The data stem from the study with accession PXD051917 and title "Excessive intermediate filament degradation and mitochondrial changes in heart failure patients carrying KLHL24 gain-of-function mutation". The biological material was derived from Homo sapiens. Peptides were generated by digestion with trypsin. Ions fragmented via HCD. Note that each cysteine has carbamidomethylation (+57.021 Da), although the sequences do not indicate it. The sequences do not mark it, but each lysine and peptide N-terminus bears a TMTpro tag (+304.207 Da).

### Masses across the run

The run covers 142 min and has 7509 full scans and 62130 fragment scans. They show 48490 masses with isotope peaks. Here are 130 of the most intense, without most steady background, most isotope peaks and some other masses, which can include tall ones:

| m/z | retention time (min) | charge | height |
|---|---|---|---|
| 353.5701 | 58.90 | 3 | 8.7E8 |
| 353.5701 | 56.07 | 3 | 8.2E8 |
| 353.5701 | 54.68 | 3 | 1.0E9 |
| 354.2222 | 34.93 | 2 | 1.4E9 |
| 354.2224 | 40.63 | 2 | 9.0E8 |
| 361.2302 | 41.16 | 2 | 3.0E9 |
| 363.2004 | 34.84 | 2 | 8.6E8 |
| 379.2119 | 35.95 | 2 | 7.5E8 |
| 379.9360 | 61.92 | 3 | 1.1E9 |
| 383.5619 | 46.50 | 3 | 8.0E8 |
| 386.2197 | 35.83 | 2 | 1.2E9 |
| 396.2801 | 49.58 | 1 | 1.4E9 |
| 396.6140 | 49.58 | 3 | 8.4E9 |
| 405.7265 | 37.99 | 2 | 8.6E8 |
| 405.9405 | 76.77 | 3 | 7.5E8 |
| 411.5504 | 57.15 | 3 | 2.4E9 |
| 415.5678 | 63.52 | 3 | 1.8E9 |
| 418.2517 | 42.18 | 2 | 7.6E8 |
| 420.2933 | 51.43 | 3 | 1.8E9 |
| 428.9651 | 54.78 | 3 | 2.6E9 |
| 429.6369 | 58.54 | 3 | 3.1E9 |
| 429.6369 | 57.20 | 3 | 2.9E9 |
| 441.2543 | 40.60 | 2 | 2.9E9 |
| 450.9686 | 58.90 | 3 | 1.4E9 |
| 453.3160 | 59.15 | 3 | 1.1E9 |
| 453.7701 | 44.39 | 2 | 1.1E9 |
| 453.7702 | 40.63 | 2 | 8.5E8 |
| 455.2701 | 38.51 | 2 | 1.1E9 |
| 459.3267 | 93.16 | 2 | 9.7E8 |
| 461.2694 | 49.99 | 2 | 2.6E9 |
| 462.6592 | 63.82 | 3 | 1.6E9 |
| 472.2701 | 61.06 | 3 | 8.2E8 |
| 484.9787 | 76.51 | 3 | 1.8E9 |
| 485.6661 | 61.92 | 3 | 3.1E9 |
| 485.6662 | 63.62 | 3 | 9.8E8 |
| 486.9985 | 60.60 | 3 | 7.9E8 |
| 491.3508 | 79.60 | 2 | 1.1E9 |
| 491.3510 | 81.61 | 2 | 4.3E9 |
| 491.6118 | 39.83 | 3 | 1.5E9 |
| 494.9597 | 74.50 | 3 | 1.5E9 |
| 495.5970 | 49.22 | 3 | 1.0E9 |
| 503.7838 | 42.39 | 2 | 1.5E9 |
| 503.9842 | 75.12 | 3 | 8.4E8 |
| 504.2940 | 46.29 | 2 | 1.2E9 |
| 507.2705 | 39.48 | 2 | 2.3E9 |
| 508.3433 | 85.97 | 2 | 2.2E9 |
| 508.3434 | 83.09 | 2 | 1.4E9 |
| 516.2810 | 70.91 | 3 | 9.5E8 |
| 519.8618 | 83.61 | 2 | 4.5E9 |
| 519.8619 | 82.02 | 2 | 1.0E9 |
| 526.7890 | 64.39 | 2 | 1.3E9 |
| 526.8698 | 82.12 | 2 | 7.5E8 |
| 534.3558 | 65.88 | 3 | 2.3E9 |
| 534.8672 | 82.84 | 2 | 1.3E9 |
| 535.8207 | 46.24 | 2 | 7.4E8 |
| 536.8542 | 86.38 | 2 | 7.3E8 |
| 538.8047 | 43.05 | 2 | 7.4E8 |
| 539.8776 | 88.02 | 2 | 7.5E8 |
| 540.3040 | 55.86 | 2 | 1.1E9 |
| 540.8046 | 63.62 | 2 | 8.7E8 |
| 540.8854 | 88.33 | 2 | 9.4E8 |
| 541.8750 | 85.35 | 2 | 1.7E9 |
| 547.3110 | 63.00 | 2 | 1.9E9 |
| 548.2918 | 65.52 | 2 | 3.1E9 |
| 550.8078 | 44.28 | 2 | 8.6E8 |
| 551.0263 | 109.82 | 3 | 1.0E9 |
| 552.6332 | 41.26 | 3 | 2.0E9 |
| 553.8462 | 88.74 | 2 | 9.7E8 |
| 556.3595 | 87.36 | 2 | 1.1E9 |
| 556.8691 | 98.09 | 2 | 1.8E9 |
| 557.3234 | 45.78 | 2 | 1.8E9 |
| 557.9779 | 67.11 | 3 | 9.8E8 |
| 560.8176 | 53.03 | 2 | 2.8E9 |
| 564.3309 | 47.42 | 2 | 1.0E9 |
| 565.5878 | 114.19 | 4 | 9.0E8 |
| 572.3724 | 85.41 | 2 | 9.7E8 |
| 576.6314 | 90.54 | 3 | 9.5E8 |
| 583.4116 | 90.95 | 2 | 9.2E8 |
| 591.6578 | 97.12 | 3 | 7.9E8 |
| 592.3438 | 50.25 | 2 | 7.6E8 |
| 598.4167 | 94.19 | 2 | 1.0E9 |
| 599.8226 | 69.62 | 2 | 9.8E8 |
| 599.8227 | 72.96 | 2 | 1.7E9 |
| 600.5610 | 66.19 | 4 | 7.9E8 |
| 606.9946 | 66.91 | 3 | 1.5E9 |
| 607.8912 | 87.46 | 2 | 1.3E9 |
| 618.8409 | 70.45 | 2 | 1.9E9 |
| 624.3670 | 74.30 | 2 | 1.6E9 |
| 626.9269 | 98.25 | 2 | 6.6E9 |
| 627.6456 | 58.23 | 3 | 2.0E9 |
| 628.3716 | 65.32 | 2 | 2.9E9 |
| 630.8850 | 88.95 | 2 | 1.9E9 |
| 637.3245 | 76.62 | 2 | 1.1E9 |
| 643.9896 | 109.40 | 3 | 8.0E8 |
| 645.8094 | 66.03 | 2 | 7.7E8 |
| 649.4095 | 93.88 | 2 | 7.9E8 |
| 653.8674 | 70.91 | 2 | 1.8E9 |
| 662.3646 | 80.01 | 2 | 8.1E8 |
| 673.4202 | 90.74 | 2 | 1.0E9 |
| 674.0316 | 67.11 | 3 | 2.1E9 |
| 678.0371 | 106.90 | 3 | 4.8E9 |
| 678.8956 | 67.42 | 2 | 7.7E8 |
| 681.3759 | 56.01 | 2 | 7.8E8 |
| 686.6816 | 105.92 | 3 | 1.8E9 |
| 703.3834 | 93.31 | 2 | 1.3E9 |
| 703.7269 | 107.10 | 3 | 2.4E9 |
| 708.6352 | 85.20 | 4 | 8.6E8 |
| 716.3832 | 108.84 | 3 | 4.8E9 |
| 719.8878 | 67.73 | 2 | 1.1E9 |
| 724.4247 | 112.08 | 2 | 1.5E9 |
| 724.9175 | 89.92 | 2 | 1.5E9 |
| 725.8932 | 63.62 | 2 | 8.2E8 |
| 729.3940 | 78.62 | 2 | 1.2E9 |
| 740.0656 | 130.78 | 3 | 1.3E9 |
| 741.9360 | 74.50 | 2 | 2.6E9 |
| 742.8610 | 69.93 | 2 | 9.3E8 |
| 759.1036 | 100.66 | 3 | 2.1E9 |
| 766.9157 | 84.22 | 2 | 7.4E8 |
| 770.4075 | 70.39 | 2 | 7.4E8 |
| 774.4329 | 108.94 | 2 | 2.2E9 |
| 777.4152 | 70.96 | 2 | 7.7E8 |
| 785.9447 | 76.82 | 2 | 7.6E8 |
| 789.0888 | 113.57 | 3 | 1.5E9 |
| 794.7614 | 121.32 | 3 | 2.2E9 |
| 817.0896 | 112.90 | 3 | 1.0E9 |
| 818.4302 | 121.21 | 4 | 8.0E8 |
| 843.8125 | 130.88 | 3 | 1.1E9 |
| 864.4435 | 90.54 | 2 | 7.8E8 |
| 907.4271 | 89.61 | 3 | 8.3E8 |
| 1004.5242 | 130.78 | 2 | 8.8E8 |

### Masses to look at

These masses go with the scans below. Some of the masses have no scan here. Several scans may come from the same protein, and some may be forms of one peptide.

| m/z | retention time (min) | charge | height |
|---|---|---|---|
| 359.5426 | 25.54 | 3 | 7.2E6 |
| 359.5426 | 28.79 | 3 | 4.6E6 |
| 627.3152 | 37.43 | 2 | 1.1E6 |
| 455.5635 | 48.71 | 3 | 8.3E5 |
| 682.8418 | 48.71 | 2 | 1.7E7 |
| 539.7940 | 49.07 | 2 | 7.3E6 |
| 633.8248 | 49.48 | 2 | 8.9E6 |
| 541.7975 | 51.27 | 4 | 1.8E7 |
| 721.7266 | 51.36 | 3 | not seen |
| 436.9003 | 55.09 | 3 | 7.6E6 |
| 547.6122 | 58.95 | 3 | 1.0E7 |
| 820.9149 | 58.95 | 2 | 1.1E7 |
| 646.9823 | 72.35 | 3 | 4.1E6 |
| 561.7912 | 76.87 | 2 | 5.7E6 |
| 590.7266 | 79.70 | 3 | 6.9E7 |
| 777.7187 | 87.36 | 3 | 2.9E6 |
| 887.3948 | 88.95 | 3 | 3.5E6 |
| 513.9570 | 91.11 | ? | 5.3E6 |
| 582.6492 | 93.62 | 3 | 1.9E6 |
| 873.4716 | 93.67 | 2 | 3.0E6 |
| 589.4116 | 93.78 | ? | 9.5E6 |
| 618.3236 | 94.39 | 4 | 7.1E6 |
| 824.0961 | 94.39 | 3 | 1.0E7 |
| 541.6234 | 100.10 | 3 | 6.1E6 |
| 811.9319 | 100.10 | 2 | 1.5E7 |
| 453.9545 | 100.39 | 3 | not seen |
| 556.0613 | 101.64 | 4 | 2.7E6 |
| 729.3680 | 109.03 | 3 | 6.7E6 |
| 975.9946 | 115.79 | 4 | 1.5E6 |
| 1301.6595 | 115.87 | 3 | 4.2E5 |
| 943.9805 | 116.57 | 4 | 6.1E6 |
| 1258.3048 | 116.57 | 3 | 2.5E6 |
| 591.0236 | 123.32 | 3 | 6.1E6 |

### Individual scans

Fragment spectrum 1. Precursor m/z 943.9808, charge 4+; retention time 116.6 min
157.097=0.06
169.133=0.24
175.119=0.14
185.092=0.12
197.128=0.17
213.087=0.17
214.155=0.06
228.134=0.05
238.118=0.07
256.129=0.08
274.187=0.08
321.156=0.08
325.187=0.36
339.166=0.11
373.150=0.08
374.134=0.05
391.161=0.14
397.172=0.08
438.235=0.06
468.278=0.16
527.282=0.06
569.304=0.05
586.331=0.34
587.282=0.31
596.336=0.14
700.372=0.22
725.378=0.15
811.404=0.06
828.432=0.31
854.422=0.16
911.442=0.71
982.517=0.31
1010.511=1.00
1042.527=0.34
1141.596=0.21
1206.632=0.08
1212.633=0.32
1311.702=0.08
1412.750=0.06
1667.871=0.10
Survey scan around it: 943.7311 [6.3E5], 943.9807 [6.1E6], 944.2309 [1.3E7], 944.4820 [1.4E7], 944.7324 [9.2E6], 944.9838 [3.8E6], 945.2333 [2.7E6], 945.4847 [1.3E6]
Top hit: YQEEGVPVQFDLPDPSPGTTVAVVDQNPSQVR (0.99)
From: Unconventional myosin-XVIIIb (MYO18B, Q8IUG5)
Ions assigned: 175.119 y1, 274.187 y2, 586.331 y5, 700.372 y6, 828.432 y7, 1042.527 y9, 1141.596 y10, 1212.633 y11, 1311.702 y12, 1412.750 y13, 1667.871 y16, 468.278 b1, 596.336 b2, 725.378 b3, 854.422 b4, 911.442 b5, 1010.511 b6, 1206.632 b8, 569.304 y5-NH3, 811.404 y7-NH3, 982.517 a6, 157.097 GV internal, 169.133 VP-CO internal, 185.092 PS internal, 197.128 VP internal, 213.087 PD internal, 228.134 VQ internal, 238.118 PGT-H2O internal, 256.129 PGT internal, 325.187 PVQ internal, 339.166 PSPG internal, 391.161 QFD internal, 397.172 PDPS internal, 527.282 PGTTVA internal, 587.282 PVQFD internal

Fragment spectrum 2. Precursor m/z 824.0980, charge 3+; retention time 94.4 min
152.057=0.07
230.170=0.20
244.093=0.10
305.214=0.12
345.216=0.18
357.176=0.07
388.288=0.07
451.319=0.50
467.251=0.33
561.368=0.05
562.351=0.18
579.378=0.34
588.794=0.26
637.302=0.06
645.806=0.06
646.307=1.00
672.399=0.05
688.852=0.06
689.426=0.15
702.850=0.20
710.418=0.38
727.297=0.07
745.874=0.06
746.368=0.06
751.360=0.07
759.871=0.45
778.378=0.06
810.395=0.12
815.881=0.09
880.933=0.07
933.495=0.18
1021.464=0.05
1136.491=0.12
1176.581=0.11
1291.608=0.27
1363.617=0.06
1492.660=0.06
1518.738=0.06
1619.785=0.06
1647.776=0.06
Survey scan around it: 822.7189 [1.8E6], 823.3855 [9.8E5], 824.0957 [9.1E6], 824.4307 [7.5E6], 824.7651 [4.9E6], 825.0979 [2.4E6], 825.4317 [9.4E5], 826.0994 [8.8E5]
Top hit: RIDEDQDDLNELMQK (0.99)
From: Unconventional myosin-XVIIIb (MYO18B, Q8IUG5)
Ions assigned: 451.319 y1, 579.378 y2, 710.418 y3, 689.426 b3, 345.216 b3 2+, 933.495 b5, 467.251 b5 2+, 1176.581 b7, 588.794 b7 2+, 1291.608 b8, 646.307 b8 2+, 702.850 b9 2+, 1518.738 b10, 759.871 b10 2+, 1647.776 b11, 880.933 b12 2+, 561.368 y2-H2O, 562.351 y2-NH3, 672.399 b3-NH3, 637.302 b8-H2O 2+, 751.360 b10-NH3 2+, 815.881 b11-NH3 2+, 1619.785 a11, 244.093 DQ internal, 357.176 LNE internal, 305.214 whole tag

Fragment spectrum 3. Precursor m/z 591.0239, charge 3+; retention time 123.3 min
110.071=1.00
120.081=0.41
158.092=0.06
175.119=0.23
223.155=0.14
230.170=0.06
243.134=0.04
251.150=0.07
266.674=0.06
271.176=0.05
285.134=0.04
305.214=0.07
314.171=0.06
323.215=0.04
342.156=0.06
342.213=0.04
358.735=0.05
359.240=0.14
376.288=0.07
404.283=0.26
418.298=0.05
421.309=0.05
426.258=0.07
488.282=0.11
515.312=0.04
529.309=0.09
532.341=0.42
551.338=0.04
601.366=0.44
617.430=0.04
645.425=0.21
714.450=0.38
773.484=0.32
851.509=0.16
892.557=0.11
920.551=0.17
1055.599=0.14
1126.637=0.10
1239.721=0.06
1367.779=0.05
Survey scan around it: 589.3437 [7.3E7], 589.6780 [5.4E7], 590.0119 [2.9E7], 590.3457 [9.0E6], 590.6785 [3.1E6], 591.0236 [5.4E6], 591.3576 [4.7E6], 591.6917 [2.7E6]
Top hit: VQLAGFHILEALR (0.99)
From: Unconventional myosin-XVIIIb (MYO18B, Q8IUG5)
Ions assigned: 175.119 y1, 359.240 y3, 488.282 y4, 601.366 y5, 714.450 y6, 851.509 y7, 426.258 y7 2+, 1055.599 y9, 1126.637 y10, 1239.721 y11, 1367.779 y12, 404.283 b1, 532.341 b2, 645.425 b3, 773.484 b5, 920.551 b6, 529.309 b7 2+, 158.092 y1-NH3, 271.176 y2-NH3, 342.213 y3-NH3, 515.312 b2-NH3, 376.288 a1, 617.430 a3, 892.557 a6, 223.155 HI-CO internal, 243.134 LE internal, 251.150 HI internal, 285.134 FH internal, 314.171 LEA internal, 342.156 GFH internal, 110.071 H immonium, 120.081 F immonium, 305.214 whole tag

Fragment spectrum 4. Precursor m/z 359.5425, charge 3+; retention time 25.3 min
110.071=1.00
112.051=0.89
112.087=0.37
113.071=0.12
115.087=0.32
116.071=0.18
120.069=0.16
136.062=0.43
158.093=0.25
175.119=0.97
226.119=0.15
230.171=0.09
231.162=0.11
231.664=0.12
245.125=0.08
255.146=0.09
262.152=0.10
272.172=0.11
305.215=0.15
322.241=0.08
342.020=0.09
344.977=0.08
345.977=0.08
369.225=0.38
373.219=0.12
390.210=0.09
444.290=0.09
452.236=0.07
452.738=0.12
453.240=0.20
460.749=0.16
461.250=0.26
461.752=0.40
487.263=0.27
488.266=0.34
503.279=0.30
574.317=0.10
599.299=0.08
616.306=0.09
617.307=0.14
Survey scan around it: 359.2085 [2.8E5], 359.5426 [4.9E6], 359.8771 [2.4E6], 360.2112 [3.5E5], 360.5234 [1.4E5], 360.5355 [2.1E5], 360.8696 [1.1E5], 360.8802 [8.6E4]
Top hit: REPGTGR (0.98)
From: Unconventional myosin-XVIIIb (MYO18B, Q8IUG5)
Ions assigned: 175.119 y1, 390.210 y4, 487.263 y5, 616.306 y6, 231.162 b1 2+, 158.093 y1-NH3, 112.087 R-NH3 immonium, 305.215 whole tag

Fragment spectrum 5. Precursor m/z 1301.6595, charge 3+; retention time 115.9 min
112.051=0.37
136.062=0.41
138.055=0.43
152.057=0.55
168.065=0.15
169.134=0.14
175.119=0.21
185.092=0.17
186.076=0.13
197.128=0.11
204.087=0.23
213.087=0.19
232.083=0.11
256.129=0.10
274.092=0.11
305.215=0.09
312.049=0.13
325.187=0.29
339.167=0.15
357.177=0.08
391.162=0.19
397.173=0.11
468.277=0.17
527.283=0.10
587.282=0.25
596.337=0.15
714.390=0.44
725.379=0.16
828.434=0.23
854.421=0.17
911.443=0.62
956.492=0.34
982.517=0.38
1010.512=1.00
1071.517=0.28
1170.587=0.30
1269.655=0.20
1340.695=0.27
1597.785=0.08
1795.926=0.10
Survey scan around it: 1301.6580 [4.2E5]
Top hit: YQEEGVPVQFDLPDPSPGTTVAVVDQNPSQQVR picked at isotope +2 (0.90)
From: a variant or close relative of Unconventional myosin-XVIIIb (MYO18B, Q8IUG5)
Ions assigned: 175.119 y1, 714.390 y6, 828.434 y7, 956.492 y8, 1071.517 y9, 1170.587 y10, 1269.655 y11, 1340.695 y12, 1795.926 y17, 468.277 b1, 596.337 b2, 725.379 b3, 854.421 b4, 911.443 b5, 1010.512 b6, 982.517 a6, 169.134 VP-CO internal, 185.092 PS internal, 197.128 VP internal, 213.087 PD internal, 256.129 PGT internal, 325.187 PVQ internal, 339.167 PSPG internal, 357.177 PGTT internal, 391.162 QFD internal, 397.173 PDPS internal, 527.283 PGTTVA internal, 587.282 PVQFD internal, 305.215 whole tag

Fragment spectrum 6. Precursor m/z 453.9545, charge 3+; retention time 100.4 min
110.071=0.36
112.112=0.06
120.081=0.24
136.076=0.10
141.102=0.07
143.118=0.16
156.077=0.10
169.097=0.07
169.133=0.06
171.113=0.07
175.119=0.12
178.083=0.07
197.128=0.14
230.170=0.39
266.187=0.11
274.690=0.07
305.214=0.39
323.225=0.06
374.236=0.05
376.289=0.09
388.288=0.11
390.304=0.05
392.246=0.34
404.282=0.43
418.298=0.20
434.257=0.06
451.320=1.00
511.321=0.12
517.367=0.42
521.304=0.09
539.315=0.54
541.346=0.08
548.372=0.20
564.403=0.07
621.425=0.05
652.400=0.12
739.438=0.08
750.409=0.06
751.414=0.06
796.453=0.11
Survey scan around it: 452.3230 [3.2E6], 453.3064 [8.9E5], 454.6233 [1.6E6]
Top hit: SFLSGIK (0.99)
From: Unconventional myosin-XVIIIb (MYO18B, Q8IUG5)
Ions assigned: 451.320 y1, 564.403 y2, 621.425 y3, 392.246 b1, 539.315 b2, 652.400 b3, 739.438 b4, 796.453 b5, 521.304 b2-H2O, 511.321 a2, 120.081 F immonium, 305.214 whole tag

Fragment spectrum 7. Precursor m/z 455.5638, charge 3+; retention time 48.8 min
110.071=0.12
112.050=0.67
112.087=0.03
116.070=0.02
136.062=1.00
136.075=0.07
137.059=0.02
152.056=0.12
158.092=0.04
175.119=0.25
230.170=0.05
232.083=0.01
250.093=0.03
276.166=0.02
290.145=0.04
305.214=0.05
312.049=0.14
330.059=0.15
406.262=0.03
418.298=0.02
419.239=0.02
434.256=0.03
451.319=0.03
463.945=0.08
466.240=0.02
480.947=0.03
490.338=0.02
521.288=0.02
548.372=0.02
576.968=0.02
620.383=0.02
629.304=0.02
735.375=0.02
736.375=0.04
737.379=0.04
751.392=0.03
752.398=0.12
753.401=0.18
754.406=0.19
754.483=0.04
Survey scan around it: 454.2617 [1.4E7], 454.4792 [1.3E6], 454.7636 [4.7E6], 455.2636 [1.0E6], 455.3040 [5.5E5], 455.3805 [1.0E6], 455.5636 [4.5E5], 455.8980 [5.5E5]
Top hit: ESSQYYQR (0.90)
From: Unconventional myosin-XVIIIb (MYO18B, Q8IUG5)
Ions assigned: 175.119 y1, 466.240 y3, 629.304 y4, 434.256 b1, 521.288 b2, 736.375 b4, 158.092 y1-NH3, 406.262 a1, 112.087 R-NH3 immonium, 136.075 Y immonium, 305.214 whole tag

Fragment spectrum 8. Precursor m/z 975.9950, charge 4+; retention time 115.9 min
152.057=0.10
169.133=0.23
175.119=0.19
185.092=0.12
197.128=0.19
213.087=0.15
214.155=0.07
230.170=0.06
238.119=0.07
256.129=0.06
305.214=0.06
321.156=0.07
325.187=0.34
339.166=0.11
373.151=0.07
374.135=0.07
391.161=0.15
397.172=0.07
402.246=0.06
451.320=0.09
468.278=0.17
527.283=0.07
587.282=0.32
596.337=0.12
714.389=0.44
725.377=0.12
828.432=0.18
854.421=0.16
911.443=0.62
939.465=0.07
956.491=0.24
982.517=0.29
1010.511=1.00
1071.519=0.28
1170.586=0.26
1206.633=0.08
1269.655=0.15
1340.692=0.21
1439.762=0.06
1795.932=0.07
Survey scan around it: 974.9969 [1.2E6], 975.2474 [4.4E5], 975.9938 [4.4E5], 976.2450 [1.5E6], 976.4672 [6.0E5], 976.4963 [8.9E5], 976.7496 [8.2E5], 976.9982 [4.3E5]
Top hit: YQEEGVPVQFDLPDPSPGTTVAVVDQNPSQQVR (0.99)
From: a variant or close relative of Unconventional myosin-XVIIIb (MYO18B, Q8IUG5)
Ions assigned: 175.119 y1, 402.246 y3, 714.389 y6, 828.432 y7, 956.491 y8, 1071.519 y9, 1170.586 y10, 1269.655 y11, 1340.692 y12, 1439.762 y13, 1795.932 y17, 468.278 b1, 596.337 b2, 725.377 b3, 854.421 b4, 911.443 b5, 1010.511 b6, 1206.633 b8, 939.465 y8-NH3, 982.517 a6, 169.133 VP-CO internal, 185.092 PS internal, 197.128 VP internal, 213.087 PD internal, 238.119 PGT-H2O internal, 256.129 PGT internal, 325.187 PVQ internal, 339.166 PSPG internal, 391.161 QFD internal, 397.172 PDPS internal, 527.283 PGTTVA internal, 587.282 PVQFD internal, 305.214 whole tag

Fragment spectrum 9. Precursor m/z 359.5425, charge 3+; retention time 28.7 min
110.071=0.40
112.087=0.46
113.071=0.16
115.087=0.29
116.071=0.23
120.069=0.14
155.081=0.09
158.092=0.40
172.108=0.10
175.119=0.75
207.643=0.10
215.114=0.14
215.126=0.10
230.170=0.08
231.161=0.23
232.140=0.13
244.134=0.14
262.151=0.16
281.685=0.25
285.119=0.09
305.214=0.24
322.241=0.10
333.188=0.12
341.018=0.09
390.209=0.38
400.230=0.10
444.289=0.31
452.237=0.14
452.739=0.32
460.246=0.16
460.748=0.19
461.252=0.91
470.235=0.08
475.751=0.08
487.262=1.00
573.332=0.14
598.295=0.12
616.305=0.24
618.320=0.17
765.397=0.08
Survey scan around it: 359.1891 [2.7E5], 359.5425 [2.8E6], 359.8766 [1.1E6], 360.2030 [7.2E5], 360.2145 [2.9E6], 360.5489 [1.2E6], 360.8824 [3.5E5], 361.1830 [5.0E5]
Same precursor as scan 4, but 3 min later. Shared peaks include that scan's b1 2+, y1, y4, y5 and y6.
Top hit: REPGTGR (0.99)
From: Unconventional myosin-XVIIIb (MYO18B, Q8IUG5)
Ions assigned: 175.119 y1, 232.140 y2, 333.188 y3, 390.209 y4, 487.262 y5, 244.134 y5 2+, 616.305 y6, 231.161 b1 2+, 158.092 y1-NH3, 215.114 y2-NH3, 470.235 y5-NH3, 598.295 y6-H2O, 573.332 b2-NH3, 155.081 PG internal, 112.087 R-NH3 immonium, 305.214 whole tag

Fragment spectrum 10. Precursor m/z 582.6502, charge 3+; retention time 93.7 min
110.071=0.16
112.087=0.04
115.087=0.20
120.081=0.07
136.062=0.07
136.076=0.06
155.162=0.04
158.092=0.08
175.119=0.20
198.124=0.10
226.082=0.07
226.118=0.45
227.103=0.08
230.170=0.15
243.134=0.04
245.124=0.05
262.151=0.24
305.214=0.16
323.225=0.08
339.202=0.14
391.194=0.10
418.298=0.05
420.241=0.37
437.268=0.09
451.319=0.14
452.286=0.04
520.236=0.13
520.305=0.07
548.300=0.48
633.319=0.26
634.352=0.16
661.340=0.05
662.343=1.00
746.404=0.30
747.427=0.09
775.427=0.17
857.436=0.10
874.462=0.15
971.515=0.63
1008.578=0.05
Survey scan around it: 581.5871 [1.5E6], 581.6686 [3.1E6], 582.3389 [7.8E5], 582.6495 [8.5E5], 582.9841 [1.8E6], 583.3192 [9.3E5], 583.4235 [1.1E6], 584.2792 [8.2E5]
Top hit: DQNLPQILEESR (0.99)
From: Contactin-associated protein 1 (CNTNAP1, P78357)
Ions assigned: 175.119 y1, 262.151 y2, 391.194 y3, 520.236 y4, 633.319 y5, 746.404 y6, 874.462 y7, 971.515 y8, 420.241 b1, 548.300 b2, 662.343 b3, 775.427 b4, 158.092 y1-NH3, 245.124 y2-NH3, 857.436 y7-NH3, 520.305 a2, 634.352 a3, 747.427 a4, 198.124 PQ-CO internal, 226.118 PQ internal, 243.134 LE internal, 339.202 LPQ internal, 452.286 LPQI internal, 112.087 R-NH3 immonium, 305.214 whole tag

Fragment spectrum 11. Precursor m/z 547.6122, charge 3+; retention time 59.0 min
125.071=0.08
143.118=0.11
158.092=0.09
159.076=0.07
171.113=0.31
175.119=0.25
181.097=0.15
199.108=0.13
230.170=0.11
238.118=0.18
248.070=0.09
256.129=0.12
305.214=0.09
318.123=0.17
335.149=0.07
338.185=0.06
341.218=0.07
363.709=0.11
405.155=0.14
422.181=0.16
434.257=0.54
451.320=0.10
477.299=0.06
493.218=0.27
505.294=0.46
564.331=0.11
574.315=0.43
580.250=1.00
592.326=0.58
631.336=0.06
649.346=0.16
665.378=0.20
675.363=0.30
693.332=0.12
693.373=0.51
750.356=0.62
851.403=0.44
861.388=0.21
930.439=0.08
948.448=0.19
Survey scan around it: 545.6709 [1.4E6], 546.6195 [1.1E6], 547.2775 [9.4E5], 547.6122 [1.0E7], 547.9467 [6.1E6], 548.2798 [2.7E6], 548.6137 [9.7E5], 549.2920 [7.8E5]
Top hit: EASTPTGISASCR (0.99)
From: Lamina-associated polypeptide 2, isoforms beta/gamma (TMPO, P42167)
Ions assigned: 175.119 y1, 335.149 y2, 422.181 y3, 493.218 y4, 580.250 y5, 693.332 y6, 750.356 y7, 851.403 y8, 948.448 y9, 434.257 b1, 505.294 b2, 592.326 b3, 693.373 b4, 158.092 y1-NH3, 318.123 y2-NH3, 405.155 y3-NH3, 930.439 y9-H2O, 574.315 b3-H2O, 675.363 b4-H2O, 477.299 a2, 564.331 a3, 665.378 a4, 143.118 GI-CO internal, 159.076 AS internal, 171.113 GI internal, 181.097 TP-H2O internal, 199.108 TP internal, 238.118 PTG-H2O internal, 248.070 SC internal, 256.129 PTG internal, 305.214 whole tag

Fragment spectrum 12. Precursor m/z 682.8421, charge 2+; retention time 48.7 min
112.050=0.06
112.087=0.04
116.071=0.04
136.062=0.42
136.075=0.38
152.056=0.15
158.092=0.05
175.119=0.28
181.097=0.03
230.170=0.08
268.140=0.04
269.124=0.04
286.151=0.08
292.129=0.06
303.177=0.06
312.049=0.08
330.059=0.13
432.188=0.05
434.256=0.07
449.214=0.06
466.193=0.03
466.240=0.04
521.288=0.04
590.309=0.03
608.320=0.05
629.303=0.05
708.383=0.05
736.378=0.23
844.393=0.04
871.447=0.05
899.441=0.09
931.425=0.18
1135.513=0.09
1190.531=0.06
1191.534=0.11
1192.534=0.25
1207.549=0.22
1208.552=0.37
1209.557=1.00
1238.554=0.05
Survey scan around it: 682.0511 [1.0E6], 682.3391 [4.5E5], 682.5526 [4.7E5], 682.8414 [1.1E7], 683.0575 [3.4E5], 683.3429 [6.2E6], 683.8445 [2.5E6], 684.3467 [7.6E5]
Same neutral mass as scan 7, at another charge and at about the same time. The peaks in common include that scan's b1, b2, b4, y1, y3 and y4.
Top hit: ESSQYYQR (0.99)
From: Unconventional myosin-XVIIIb (MYO18B, Q8IUG5)
Ions assigned: 175.119 y1, 303.177 y2, 466.240 y3, 629.303 y4, 844.393 y6, 931.425 y7, 434.256 b1, 521.288 b2, 608.320 b3, 736.378 b4, 899.441 b5, 158.092 y1-NH3, 286.151 y2-NH3, 449.214 y3-NH3, 590.309 b3-H2O, 708.383 a4, 871.447 a5, 466.193 SSQY internal, 112.087 R-NH3 immonium, 136.075 Y immonium

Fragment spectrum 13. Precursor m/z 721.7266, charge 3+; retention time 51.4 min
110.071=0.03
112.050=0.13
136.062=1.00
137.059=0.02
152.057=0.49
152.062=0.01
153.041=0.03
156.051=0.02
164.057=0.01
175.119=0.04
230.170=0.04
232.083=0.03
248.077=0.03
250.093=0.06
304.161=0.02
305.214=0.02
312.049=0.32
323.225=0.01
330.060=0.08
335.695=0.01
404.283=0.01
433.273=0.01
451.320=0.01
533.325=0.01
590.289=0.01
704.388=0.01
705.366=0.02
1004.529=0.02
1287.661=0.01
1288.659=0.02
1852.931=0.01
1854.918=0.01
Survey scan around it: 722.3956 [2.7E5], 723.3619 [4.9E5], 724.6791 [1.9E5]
Top hit: VEHNQVGEKTEER (0.90)
From: a variant or close relative of Lamina-associated polypeptide 2, isoforms beta/gamma (TMPO, P42167)
Ions assigned: 175.119 y1, 304.161 y2, 404.283 b1, 533.325 b2, 335.695 b3 2+, 110.071 H immonium, 305.214 whole tag

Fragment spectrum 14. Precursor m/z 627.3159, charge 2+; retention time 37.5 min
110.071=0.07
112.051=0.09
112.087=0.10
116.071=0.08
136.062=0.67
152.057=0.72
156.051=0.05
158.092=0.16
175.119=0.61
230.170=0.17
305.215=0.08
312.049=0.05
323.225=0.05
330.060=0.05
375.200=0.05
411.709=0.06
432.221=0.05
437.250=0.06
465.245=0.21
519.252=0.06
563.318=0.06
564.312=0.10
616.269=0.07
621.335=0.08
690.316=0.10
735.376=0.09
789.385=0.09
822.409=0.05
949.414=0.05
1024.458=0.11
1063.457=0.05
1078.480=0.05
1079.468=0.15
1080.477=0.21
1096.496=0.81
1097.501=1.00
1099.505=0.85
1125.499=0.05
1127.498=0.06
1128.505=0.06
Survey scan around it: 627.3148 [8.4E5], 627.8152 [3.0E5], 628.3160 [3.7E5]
Top hit: CVGNSQER (0.99)
From: Melanotransferrin (MELTF, P08582)
Ions assigned: 175.119 y1, 432.221 y3, 519.252 y4, 690.316 y6, 789.385 y7, 465.245 b1, 564.312 b2, 621.335 b3, 735.376 b4, 822.409 b5, 158.092 y1-NH3, 616.269 y5-NH3, 437.250 a1, 112.087 R-NH3 immonium, 305.215 whole tag

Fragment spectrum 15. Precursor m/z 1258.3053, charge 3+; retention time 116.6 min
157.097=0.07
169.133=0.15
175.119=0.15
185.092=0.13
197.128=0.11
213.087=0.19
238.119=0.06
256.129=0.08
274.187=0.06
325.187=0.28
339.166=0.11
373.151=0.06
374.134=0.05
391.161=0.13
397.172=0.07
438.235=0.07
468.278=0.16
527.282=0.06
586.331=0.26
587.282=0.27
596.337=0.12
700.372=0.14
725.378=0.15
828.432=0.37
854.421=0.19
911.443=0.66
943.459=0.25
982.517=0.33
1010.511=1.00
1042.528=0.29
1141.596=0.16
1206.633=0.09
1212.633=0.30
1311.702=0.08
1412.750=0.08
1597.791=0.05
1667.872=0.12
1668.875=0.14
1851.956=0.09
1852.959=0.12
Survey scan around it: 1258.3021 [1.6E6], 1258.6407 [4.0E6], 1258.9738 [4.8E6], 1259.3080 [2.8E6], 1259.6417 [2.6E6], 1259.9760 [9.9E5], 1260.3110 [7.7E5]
Same neutral mass as scan 1, at another charge and at about the same time. Shared peaks include that scan's y6, y7, y9, y10, y11, y12, y13 and y16.
Top hit: YQEEGVPVQFDLPDPSPGTTVAVVDQNPSQVR (0.99)
From: Unconventional myosin-XVIIIb (MYO18B, Q8IUG5)
Ions assigned: 175.119 y1, 274.187 y2, 586.331 y5, 700.372 y6, 828.432 y7, 943.459 y8, 1042.528 y9, 1141.596 y10, 1212.633 y11, 1311.702 y12, 1412.750 y13, 1667.872 y16, 1851.956 y18, 468.278 b1, 596.337 b2, 725.378 b3, 854.421 b4, 911.443 b5, 1010.511 b6, 1206.633 b8, 982.517 a6, 157.097 GV internal, 169.133 VP-CO internal, 185.092 PS internal, 197.128 VP internal, 213.087 PD internal, 238.119 PGT-H2O internal, 256.129 PGT internal, 325.187 PVQ internal, 339.166 PSPG internal, 391.161 QFD internal, 397.172 PDPS internal, 527.282 PGTTVA internal, 587.282 PVQFD internal, 1668.875 y16 13C, 1852.959 y18 13C

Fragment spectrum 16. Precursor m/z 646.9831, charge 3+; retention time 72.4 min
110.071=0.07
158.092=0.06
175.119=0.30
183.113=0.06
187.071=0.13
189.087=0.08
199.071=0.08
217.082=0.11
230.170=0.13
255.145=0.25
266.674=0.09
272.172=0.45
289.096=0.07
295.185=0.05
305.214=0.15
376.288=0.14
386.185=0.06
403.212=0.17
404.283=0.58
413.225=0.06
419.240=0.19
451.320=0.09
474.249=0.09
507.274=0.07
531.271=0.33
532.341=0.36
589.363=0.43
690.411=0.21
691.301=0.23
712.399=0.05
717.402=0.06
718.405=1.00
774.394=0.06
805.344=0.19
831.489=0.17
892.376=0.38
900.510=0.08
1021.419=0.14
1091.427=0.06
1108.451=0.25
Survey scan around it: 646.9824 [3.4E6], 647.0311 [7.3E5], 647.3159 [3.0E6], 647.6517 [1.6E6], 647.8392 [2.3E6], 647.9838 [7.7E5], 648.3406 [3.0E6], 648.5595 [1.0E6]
Top hit: VQGELSESNCGAMPR (0.99)
From: Contactin-associated protein 1 (CNTNAP1, P78357)
Ions assigned: 175.119 y1, 272.172 y2, 403.212 y3, 474.249 y4, 531.271 y5, 691.301 y6, 805.344 y7, 892.376 y8, 1021.419 y9, 1108.451 y10, 404.283 b1, 532.341 b2, 589.363 b3, 718.405 b4, 831.489 b5, 158.092 y1-NH3, 255.145 y2-NH3, 386.185 y3-NH3, 1091.427 y10-NH3, 900.510 b6-H2O, 376.288 a1, 690.411 a4, 187.071 GE internal, 189.087 SE-CO internal, 199.071 SE-H2O internal, 217.082 SE internal, 289.096 CGA internal, 305.214 whole tag

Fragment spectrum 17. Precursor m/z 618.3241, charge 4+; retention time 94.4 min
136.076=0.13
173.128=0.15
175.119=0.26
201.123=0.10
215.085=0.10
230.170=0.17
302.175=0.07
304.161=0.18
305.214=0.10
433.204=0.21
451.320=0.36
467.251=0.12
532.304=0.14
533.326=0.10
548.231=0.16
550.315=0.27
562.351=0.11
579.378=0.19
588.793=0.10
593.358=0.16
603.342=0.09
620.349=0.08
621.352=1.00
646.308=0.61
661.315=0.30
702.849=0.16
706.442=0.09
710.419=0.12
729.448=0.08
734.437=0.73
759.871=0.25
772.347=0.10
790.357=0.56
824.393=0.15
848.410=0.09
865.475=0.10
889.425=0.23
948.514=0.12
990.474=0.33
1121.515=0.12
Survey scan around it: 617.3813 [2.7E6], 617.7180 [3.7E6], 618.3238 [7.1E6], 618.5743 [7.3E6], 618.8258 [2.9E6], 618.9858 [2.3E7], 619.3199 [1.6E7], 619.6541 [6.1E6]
The same neutral mass as scan 2, in a different charge state and at about the same time. Shared peaks include scan 2's b5 2+, b7 2+, b8 2+, b9 2+, b10 2+, y1, y2 and y3.
Top hit: RIDEDQDDLNELMQK (0.99)
From: Unconventional myosin-XVIIIb (MYO18B, Q8IUG5)
Ions assigned: 451.320 y1, 579.378 y2, 710.419 y3, 467.251 b5 2+, 588.793 b7 2+, 646.308 b8 2+, 702.849 b9 2+, 759.871 b10 2+, 824.393 b11 2+, 562.351 y2-NH3, 305.214 whole tag
Likely also present: GTSALMTVELDEER/3 at m/z 618.99, with 175.119 y1, 304.161 y2, 433.204 y3, 548.231 y4, 550.315 b3, 621.352 b4, 661.315 y5, 734.437 b5, 790.357 y6, 865.475 b6, 889.425 y7, 990.474 y8, 1121.515 y9

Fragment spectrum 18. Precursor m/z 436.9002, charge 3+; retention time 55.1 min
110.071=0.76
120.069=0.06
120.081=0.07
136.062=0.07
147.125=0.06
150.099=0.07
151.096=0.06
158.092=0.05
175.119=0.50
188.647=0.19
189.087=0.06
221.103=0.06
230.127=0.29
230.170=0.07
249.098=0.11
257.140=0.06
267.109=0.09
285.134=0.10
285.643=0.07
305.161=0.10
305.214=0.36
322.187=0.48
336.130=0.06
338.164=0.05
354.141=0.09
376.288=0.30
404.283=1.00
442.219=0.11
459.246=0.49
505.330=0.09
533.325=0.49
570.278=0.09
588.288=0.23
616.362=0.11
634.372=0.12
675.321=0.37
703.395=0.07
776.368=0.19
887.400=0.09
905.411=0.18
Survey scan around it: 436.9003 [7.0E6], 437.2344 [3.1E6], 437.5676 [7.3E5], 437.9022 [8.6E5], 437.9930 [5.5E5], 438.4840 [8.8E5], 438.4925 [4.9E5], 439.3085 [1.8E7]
Top hit: VETSEHFR (0.99)
From: Lamina-associated polypeptide 2, isoforms beta/gamma (TMPO, P42167)
Ions assigned: 175.119 y1, 322.187 y2, 459.246 y3, 230.127 y3 2+, 588.288 y4, 675.321 y5, 338.164 y5 2+, 776.368 y6, 905.411 y7, 404.283 b1, 533.325 b2, 634.372 b3, 158.092 y1-NH3, 305.161 y2-NH3, 442.219 y3-NH3, 570.278 y4-H2O, 285.643 y4-H2O 2+, 887.400 y7-H2O, 616.362 b3-H2O, 703.395 b4-H2O, 376.288 a1, 505.330 a2, 189.087 TS internal, 249.098 EH-H2O internal, 257.140 HF-CO internal, 267.109 EH internal, 285.134 HF internal, 336.130 SEH-H2O internal, 354.141 SEH internal, 110.071 H immonium, 120.081 F immonium, 305.214 whole tag

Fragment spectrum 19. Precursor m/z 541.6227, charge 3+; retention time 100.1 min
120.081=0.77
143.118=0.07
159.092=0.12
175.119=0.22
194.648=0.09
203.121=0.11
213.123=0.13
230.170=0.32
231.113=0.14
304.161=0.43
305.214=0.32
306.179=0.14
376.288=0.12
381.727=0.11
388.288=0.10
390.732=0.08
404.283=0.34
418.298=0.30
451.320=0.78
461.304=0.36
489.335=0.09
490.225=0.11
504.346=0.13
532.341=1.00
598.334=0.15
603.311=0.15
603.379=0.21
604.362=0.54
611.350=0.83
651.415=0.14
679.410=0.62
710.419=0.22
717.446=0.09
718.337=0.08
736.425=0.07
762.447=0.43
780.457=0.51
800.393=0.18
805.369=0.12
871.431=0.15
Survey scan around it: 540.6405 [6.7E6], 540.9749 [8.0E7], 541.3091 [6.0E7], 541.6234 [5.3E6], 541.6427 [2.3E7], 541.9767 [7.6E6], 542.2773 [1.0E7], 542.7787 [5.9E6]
Top hit: IADLTSDLADER (0.99)
From: Unconventional myosin-XVIIIb (MYO18B, Q8IUG5)
Ions assigned: 175.119 y1, 304.161 y2, 490.225 y4, 603.311 y5, 718.337 y6, 805.369 y7, 418.298 b1, 489.335 b2, 604.362 b3, 717.446 b4, 305.214 whole tag

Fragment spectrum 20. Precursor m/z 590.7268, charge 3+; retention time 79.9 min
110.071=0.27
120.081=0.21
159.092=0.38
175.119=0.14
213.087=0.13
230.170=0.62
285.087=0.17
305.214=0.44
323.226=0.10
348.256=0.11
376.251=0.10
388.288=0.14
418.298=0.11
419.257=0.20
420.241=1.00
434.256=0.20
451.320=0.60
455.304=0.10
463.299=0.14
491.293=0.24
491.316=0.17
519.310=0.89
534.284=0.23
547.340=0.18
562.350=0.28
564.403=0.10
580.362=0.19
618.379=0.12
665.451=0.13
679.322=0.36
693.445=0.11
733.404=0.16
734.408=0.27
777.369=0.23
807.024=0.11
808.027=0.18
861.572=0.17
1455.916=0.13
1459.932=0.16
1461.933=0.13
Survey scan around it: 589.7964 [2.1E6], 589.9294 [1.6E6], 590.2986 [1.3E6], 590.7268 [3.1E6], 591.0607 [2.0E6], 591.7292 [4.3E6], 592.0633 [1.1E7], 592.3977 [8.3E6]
Top hit: AKTPVTLK (0.90)
From: Lamina-associated polypeptide 2, isoforms beta/gamma (TMPO, P42167)
Ions assigned: 451.320 y1, 564.403 y2, 665.451 y3, 861.572 y5, 376.251 b1, 455.304 b3 2+, 348.256 a1, 305.214 whole tag

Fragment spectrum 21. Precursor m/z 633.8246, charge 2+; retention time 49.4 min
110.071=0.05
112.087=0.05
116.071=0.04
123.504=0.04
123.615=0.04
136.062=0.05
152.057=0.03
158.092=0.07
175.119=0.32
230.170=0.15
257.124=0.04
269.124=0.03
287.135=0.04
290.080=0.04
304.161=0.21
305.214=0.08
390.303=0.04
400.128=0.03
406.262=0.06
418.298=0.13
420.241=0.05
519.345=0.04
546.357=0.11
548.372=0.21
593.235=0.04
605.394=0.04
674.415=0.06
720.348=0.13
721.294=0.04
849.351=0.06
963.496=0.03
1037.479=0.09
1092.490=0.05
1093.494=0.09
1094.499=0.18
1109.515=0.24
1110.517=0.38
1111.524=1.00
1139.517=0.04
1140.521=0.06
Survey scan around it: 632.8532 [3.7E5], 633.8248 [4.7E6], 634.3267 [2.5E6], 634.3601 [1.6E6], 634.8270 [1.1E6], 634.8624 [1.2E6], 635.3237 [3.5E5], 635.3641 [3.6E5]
Top hit: LQQCEER (0.99)
From: Unconventional myosin-XVIIIb (MYO18B, Q8IUG5)
Ions assigned: 175.119 y1, 304.161 y2, 593.235 y4, 721.294 y5, 849.351 y6, 418.298 b1, 546.357 b2, 674.415 b3, 963.496 b5, 158.092 y1-NH3, 287.135 y2-NH3, 390.303 a1, 112.087 R-NH3 immonium, 305.214 whole tag

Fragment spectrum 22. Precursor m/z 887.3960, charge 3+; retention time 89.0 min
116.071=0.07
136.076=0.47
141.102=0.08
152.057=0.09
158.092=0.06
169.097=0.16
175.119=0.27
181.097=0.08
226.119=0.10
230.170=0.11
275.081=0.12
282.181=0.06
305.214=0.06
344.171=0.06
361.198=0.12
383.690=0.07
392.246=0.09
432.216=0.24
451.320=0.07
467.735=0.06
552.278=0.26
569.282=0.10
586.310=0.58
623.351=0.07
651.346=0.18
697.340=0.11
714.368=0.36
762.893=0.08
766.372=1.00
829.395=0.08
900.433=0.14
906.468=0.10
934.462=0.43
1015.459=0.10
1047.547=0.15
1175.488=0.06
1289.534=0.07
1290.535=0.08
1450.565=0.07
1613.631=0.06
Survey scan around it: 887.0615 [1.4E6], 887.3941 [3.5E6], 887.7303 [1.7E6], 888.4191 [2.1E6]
Top hit: SCVDPALYCNCDADQPQWR picked at isotope +1 (0.99)
From: Contactin-associated protein 1 (CNTNAP1, P78357)
Ions assigned: 175.119 y1, 361.198 y2, 586.310 y4, 714.368 y5, 829.395 y6, 900.433 y7, 1015.459 y8, 1175.488 y9, 1289.534 y10, 392.246 b1, 552.278 b2, 651.346 b3, 766.372 b4, 934.462 b6, 1047.547 b7, 158.092 y1-NH3, 344.171 y2-NH3, 569.282 y4-NH3, 697.340 y5-NH3, 623.351 a3, 906.468 a6, 141.102 PA-CO internal, 169.097 PA internal, 226.119 QP internal, 275.081 CN internal, 282.181 PAL internal, 136.076 Y immonium, 305.214 whole tag, 1290.535 y10 13C

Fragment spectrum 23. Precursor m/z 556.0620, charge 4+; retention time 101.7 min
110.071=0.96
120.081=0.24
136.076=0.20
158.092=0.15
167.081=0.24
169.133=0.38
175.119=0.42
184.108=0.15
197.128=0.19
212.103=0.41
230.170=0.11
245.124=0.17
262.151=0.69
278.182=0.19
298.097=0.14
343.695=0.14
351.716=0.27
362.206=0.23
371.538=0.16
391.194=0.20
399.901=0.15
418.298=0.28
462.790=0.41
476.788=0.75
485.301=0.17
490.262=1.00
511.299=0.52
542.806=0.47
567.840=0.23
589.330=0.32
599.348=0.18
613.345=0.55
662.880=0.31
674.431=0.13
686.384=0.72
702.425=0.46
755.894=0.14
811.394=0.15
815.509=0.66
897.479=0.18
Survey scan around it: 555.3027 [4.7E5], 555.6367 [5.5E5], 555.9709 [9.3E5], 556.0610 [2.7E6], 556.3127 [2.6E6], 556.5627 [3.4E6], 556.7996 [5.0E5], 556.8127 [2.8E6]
Top hit: LHFIHCLVPNPVVESR (0.99)
From: Unconventional myosin-XVIIIb (MYO18B, Q8IUG5)
Ions assigned: 175.119 y1, 262.151 y2, 391.194 y3, 490.262 y4, 589.330 y5, 686.384 y6, 343.695 y6 2+, 897.479 y8, 418.298 b1, 278.182 b2 2+, 702.425 b3, 351.716 b3 2+, 815.509 b4, 476.788 b5 2+, 371.538 b6 3+, 613.345 b7 2+, 662.880 b8 2+, 158.092 y1-NH3, 245.124 y2-NH3, 674.431 a3, 169.133 VP-CO internal, 184.108 PN-CO internal, 197.128 VP internal, 212.103 PN internal, 298.097 HC internal, 110.071 H immonium, 120.081 F immonium

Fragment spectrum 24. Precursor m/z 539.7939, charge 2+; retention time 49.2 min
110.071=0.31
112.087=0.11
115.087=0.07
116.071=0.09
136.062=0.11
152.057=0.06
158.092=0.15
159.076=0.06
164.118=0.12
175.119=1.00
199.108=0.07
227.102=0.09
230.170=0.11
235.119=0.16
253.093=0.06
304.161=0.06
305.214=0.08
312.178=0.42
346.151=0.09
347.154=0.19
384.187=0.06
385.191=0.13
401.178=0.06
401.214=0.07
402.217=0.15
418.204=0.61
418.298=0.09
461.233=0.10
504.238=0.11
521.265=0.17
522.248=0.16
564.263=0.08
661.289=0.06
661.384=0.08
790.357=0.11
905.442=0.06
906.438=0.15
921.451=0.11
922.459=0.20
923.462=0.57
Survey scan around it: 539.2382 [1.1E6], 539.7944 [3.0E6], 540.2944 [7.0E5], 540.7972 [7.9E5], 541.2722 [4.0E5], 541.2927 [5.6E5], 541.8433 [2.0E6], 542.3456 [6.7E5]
Top hit: LAGDGGER (0.99)
From: Unconventional myosin-XVIIIb (MYO18B, Q8IUG5)
Ions assigned: 175.119 y1, 304.161 y2, 418.204 y4, 661.289 y7, 418.298 b1, 661.384 b4, 158.092 y1-NH3, 401.178 y4-NH3, 112.087 R-NH3 immonium, 305.214 whole tag

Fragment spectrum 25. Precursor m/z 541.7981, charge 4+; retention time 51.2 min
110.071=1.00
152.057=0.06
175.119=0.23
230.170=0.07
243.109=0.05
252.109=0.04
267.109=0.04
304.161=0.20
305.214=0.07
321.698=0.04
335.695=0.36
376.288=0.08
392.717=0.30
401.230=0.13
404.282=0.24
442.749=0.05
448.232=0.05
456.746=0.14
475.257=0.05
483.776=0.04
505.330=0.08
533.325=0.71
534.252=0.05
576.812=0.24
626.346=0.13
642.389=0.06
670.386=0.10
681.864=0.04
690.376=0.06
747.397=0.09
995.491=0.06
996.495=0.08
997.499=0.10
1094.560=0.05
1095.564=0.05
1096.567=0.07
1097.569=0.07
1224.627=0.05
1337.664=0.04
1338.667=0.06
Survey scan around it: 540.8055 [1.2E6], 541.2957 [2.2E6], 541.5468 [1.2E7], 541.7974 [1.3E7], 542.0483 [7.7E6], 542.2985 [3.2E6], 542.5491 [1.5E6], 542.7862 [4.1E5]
Top hit: VEHNQVGEKTEER picked at isotope +1 (0.99)
From: a variant or close relative of Lamina-associated polypeptide 2, isoforms beta/gamma (TMPO, P42167)
Ions assigned: 175.119 y1, 304.161 y2, 534.252 y4, 483.776 y5 2+, 576.812 y7 2+, 626.346 y8 2+, 690.376 y9 2+, 747.397 y10 2+, 404.282 b1, 533.325 b2, 670.386 b3, 335.695 b3 2+, 392.717 b4 2+, 456.746 b5 2+, 681.864 y9-NH3 2+, 448.232 b5-NH3 2+, 376.288 a1, 505.330 a2, 642.389 a3, 243.109 NQ internal, 252.109 HN internal, 267.109 EH internal, 110.071 H immonium, 305.214 whole tag

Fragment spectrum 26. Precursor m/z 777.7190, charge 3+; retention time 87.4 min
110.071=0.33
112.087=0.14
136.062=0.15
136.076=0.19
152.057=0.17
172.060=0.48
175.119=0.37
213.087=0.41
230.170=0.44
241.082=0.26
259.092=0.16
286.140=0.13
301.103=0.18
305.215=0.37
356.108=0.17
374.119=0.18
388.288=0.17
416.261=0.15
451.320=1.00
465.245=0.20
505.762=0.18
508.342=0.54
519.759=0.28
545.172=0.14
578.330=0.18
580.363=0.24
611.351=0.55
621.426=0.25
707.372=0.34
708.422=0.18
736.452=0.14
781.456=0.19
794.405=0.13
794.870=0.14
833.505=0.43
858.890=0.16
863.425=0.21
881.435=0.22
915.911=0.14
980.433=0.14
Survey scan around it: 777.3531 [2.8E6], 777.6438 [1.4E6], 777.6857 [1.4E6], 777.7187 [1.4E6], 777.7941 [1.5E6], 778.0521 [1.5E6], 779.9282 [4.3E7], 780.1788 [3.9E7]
Top hit: CLESSVDDAGCPDLGK (0.99)
From: Unconventional myosin-XVIIIb (MYO18B, Q8IUG5)
Ions assigned: 451.320 y1, 508.342 y2, 621.426 y3, 736.452 y4, 833.505 y5, 465.245 b1, 578.330 b2, 707.372 b3, 794.405 b4, 881.435 b5, 863.425 b5-H2O, 286.140 DLG internal, 305.215 whole tag

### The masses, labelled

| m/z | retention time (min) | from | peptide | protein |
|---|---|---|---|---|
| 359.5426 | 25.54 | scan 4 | REPGTGR | MYO18B |
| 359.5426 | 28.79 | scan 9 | REPGTGR | MYO18B |
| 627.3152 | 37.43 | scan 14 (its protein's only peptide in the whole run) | CVGNSQER | MELTF (rests on one peptide) |
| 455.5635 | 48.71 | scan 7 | ESSQYYQR | MYO18B |
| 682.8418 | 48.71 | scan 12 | ESSQYYQR | MYO18B |
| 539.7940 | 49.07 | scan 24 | LAGDGGER | MYO18B |
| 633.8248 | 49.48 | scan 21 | LQQCEER | MYO18B |
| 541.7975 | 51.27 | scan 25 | VEHNQVGEKTEER picked at isotope +1 | a variant or close relative of TMPO |
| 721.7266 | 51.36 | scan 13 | VEHNQVGEKTEER | a variant or close relative of TMPO |
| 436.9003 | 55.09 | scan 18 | VETSEHFR | TMPO |
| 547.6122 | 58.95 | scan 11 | EASTPTGISASCR | TMPO |
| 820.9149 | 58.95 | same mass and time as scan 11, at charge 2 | EASTPTGISASCR | TMPO |
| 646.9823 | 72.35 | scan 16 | VQGELSESNCGAMPR | CNTNAP1 |
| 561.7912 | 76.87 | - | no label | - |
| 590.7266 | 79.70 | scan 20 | AKTPVTLK | TMPO |
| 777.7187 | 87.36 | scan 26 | CLESSVDDAGCPDLGK | MYO18B |
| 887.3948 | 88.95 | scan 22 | SCVDPALYCNCDADQPQWR picked at isotope +1 | CNTNAP1 |
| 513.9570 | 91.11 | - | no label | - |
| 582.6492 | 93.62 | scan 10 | DQNLPQILEESR | CNTNAP1 |
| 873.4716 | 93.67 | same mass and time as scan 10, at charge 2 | DQNLPQILEESR | CNTNAP1 |
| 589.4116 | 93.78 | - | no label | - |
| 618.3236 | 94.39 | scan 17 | RIDEDQDDLNELMQK | MYO18B |
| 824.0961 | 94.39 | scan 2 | RIDEDQDDLNELMQK | MYO18B |
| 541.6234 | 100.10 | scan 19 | IADLTSDLADER | MYO18B |
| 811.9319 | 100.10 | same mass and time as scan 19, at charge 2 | IADLTSDLADER | MYO18B |
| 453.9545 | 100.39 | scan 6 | SFLSGIK | MYO18B |
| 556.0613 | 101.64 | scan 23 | LHFIHCLVPNPVVESR | MYO18B |
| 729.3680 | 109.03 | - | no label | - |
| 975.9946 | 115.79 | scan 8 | YQEEGVPVQFDLPDPSPGTTVAVVDQNPSQQVR | a variant or close relative of MYO18B |
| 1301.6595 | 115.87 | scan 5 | YQEEGVPVQFDLPDPSPGTTVAVVDQNPSQQVR picked at isotope +2 | a variant or close relative of MYO18B |
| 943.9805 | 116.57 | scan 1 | YQEEGVPVQFDLPDPSPGTTVAVVDQNPSQVR | MYO18B |
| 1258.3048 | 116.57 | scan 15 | YQEEGVPVQFDLPDPSPGTTVAVVDQNPSQVR | MYO18B |
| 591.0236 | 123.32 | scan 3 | VQLAGFHILEALR | MYO18B |

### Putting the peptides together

- Scans 1, 2, 3, 4, 5, 6, 7, 8, 9, 12, 15, 17, 19, 21, 23, 24 and 26: 12 peptides of Unconventional myosin-XVIIIb (MYO18B, Q8IUG5) or of its close relatives.
- Scans 10, 16 and 22: 3 peptides of Contactin-associated protein 1 (CNTNAP1, P78357). These scans cover residues 722-740, 1241-1255 and 1371-1382 of its 1384 residues.
- Scans 11, 13, 18, 20 and 25: 4 peptides of Lamina-associated polypeptide 2, isoforms beta/gamma (TMPO, P42167) or of its close relatives.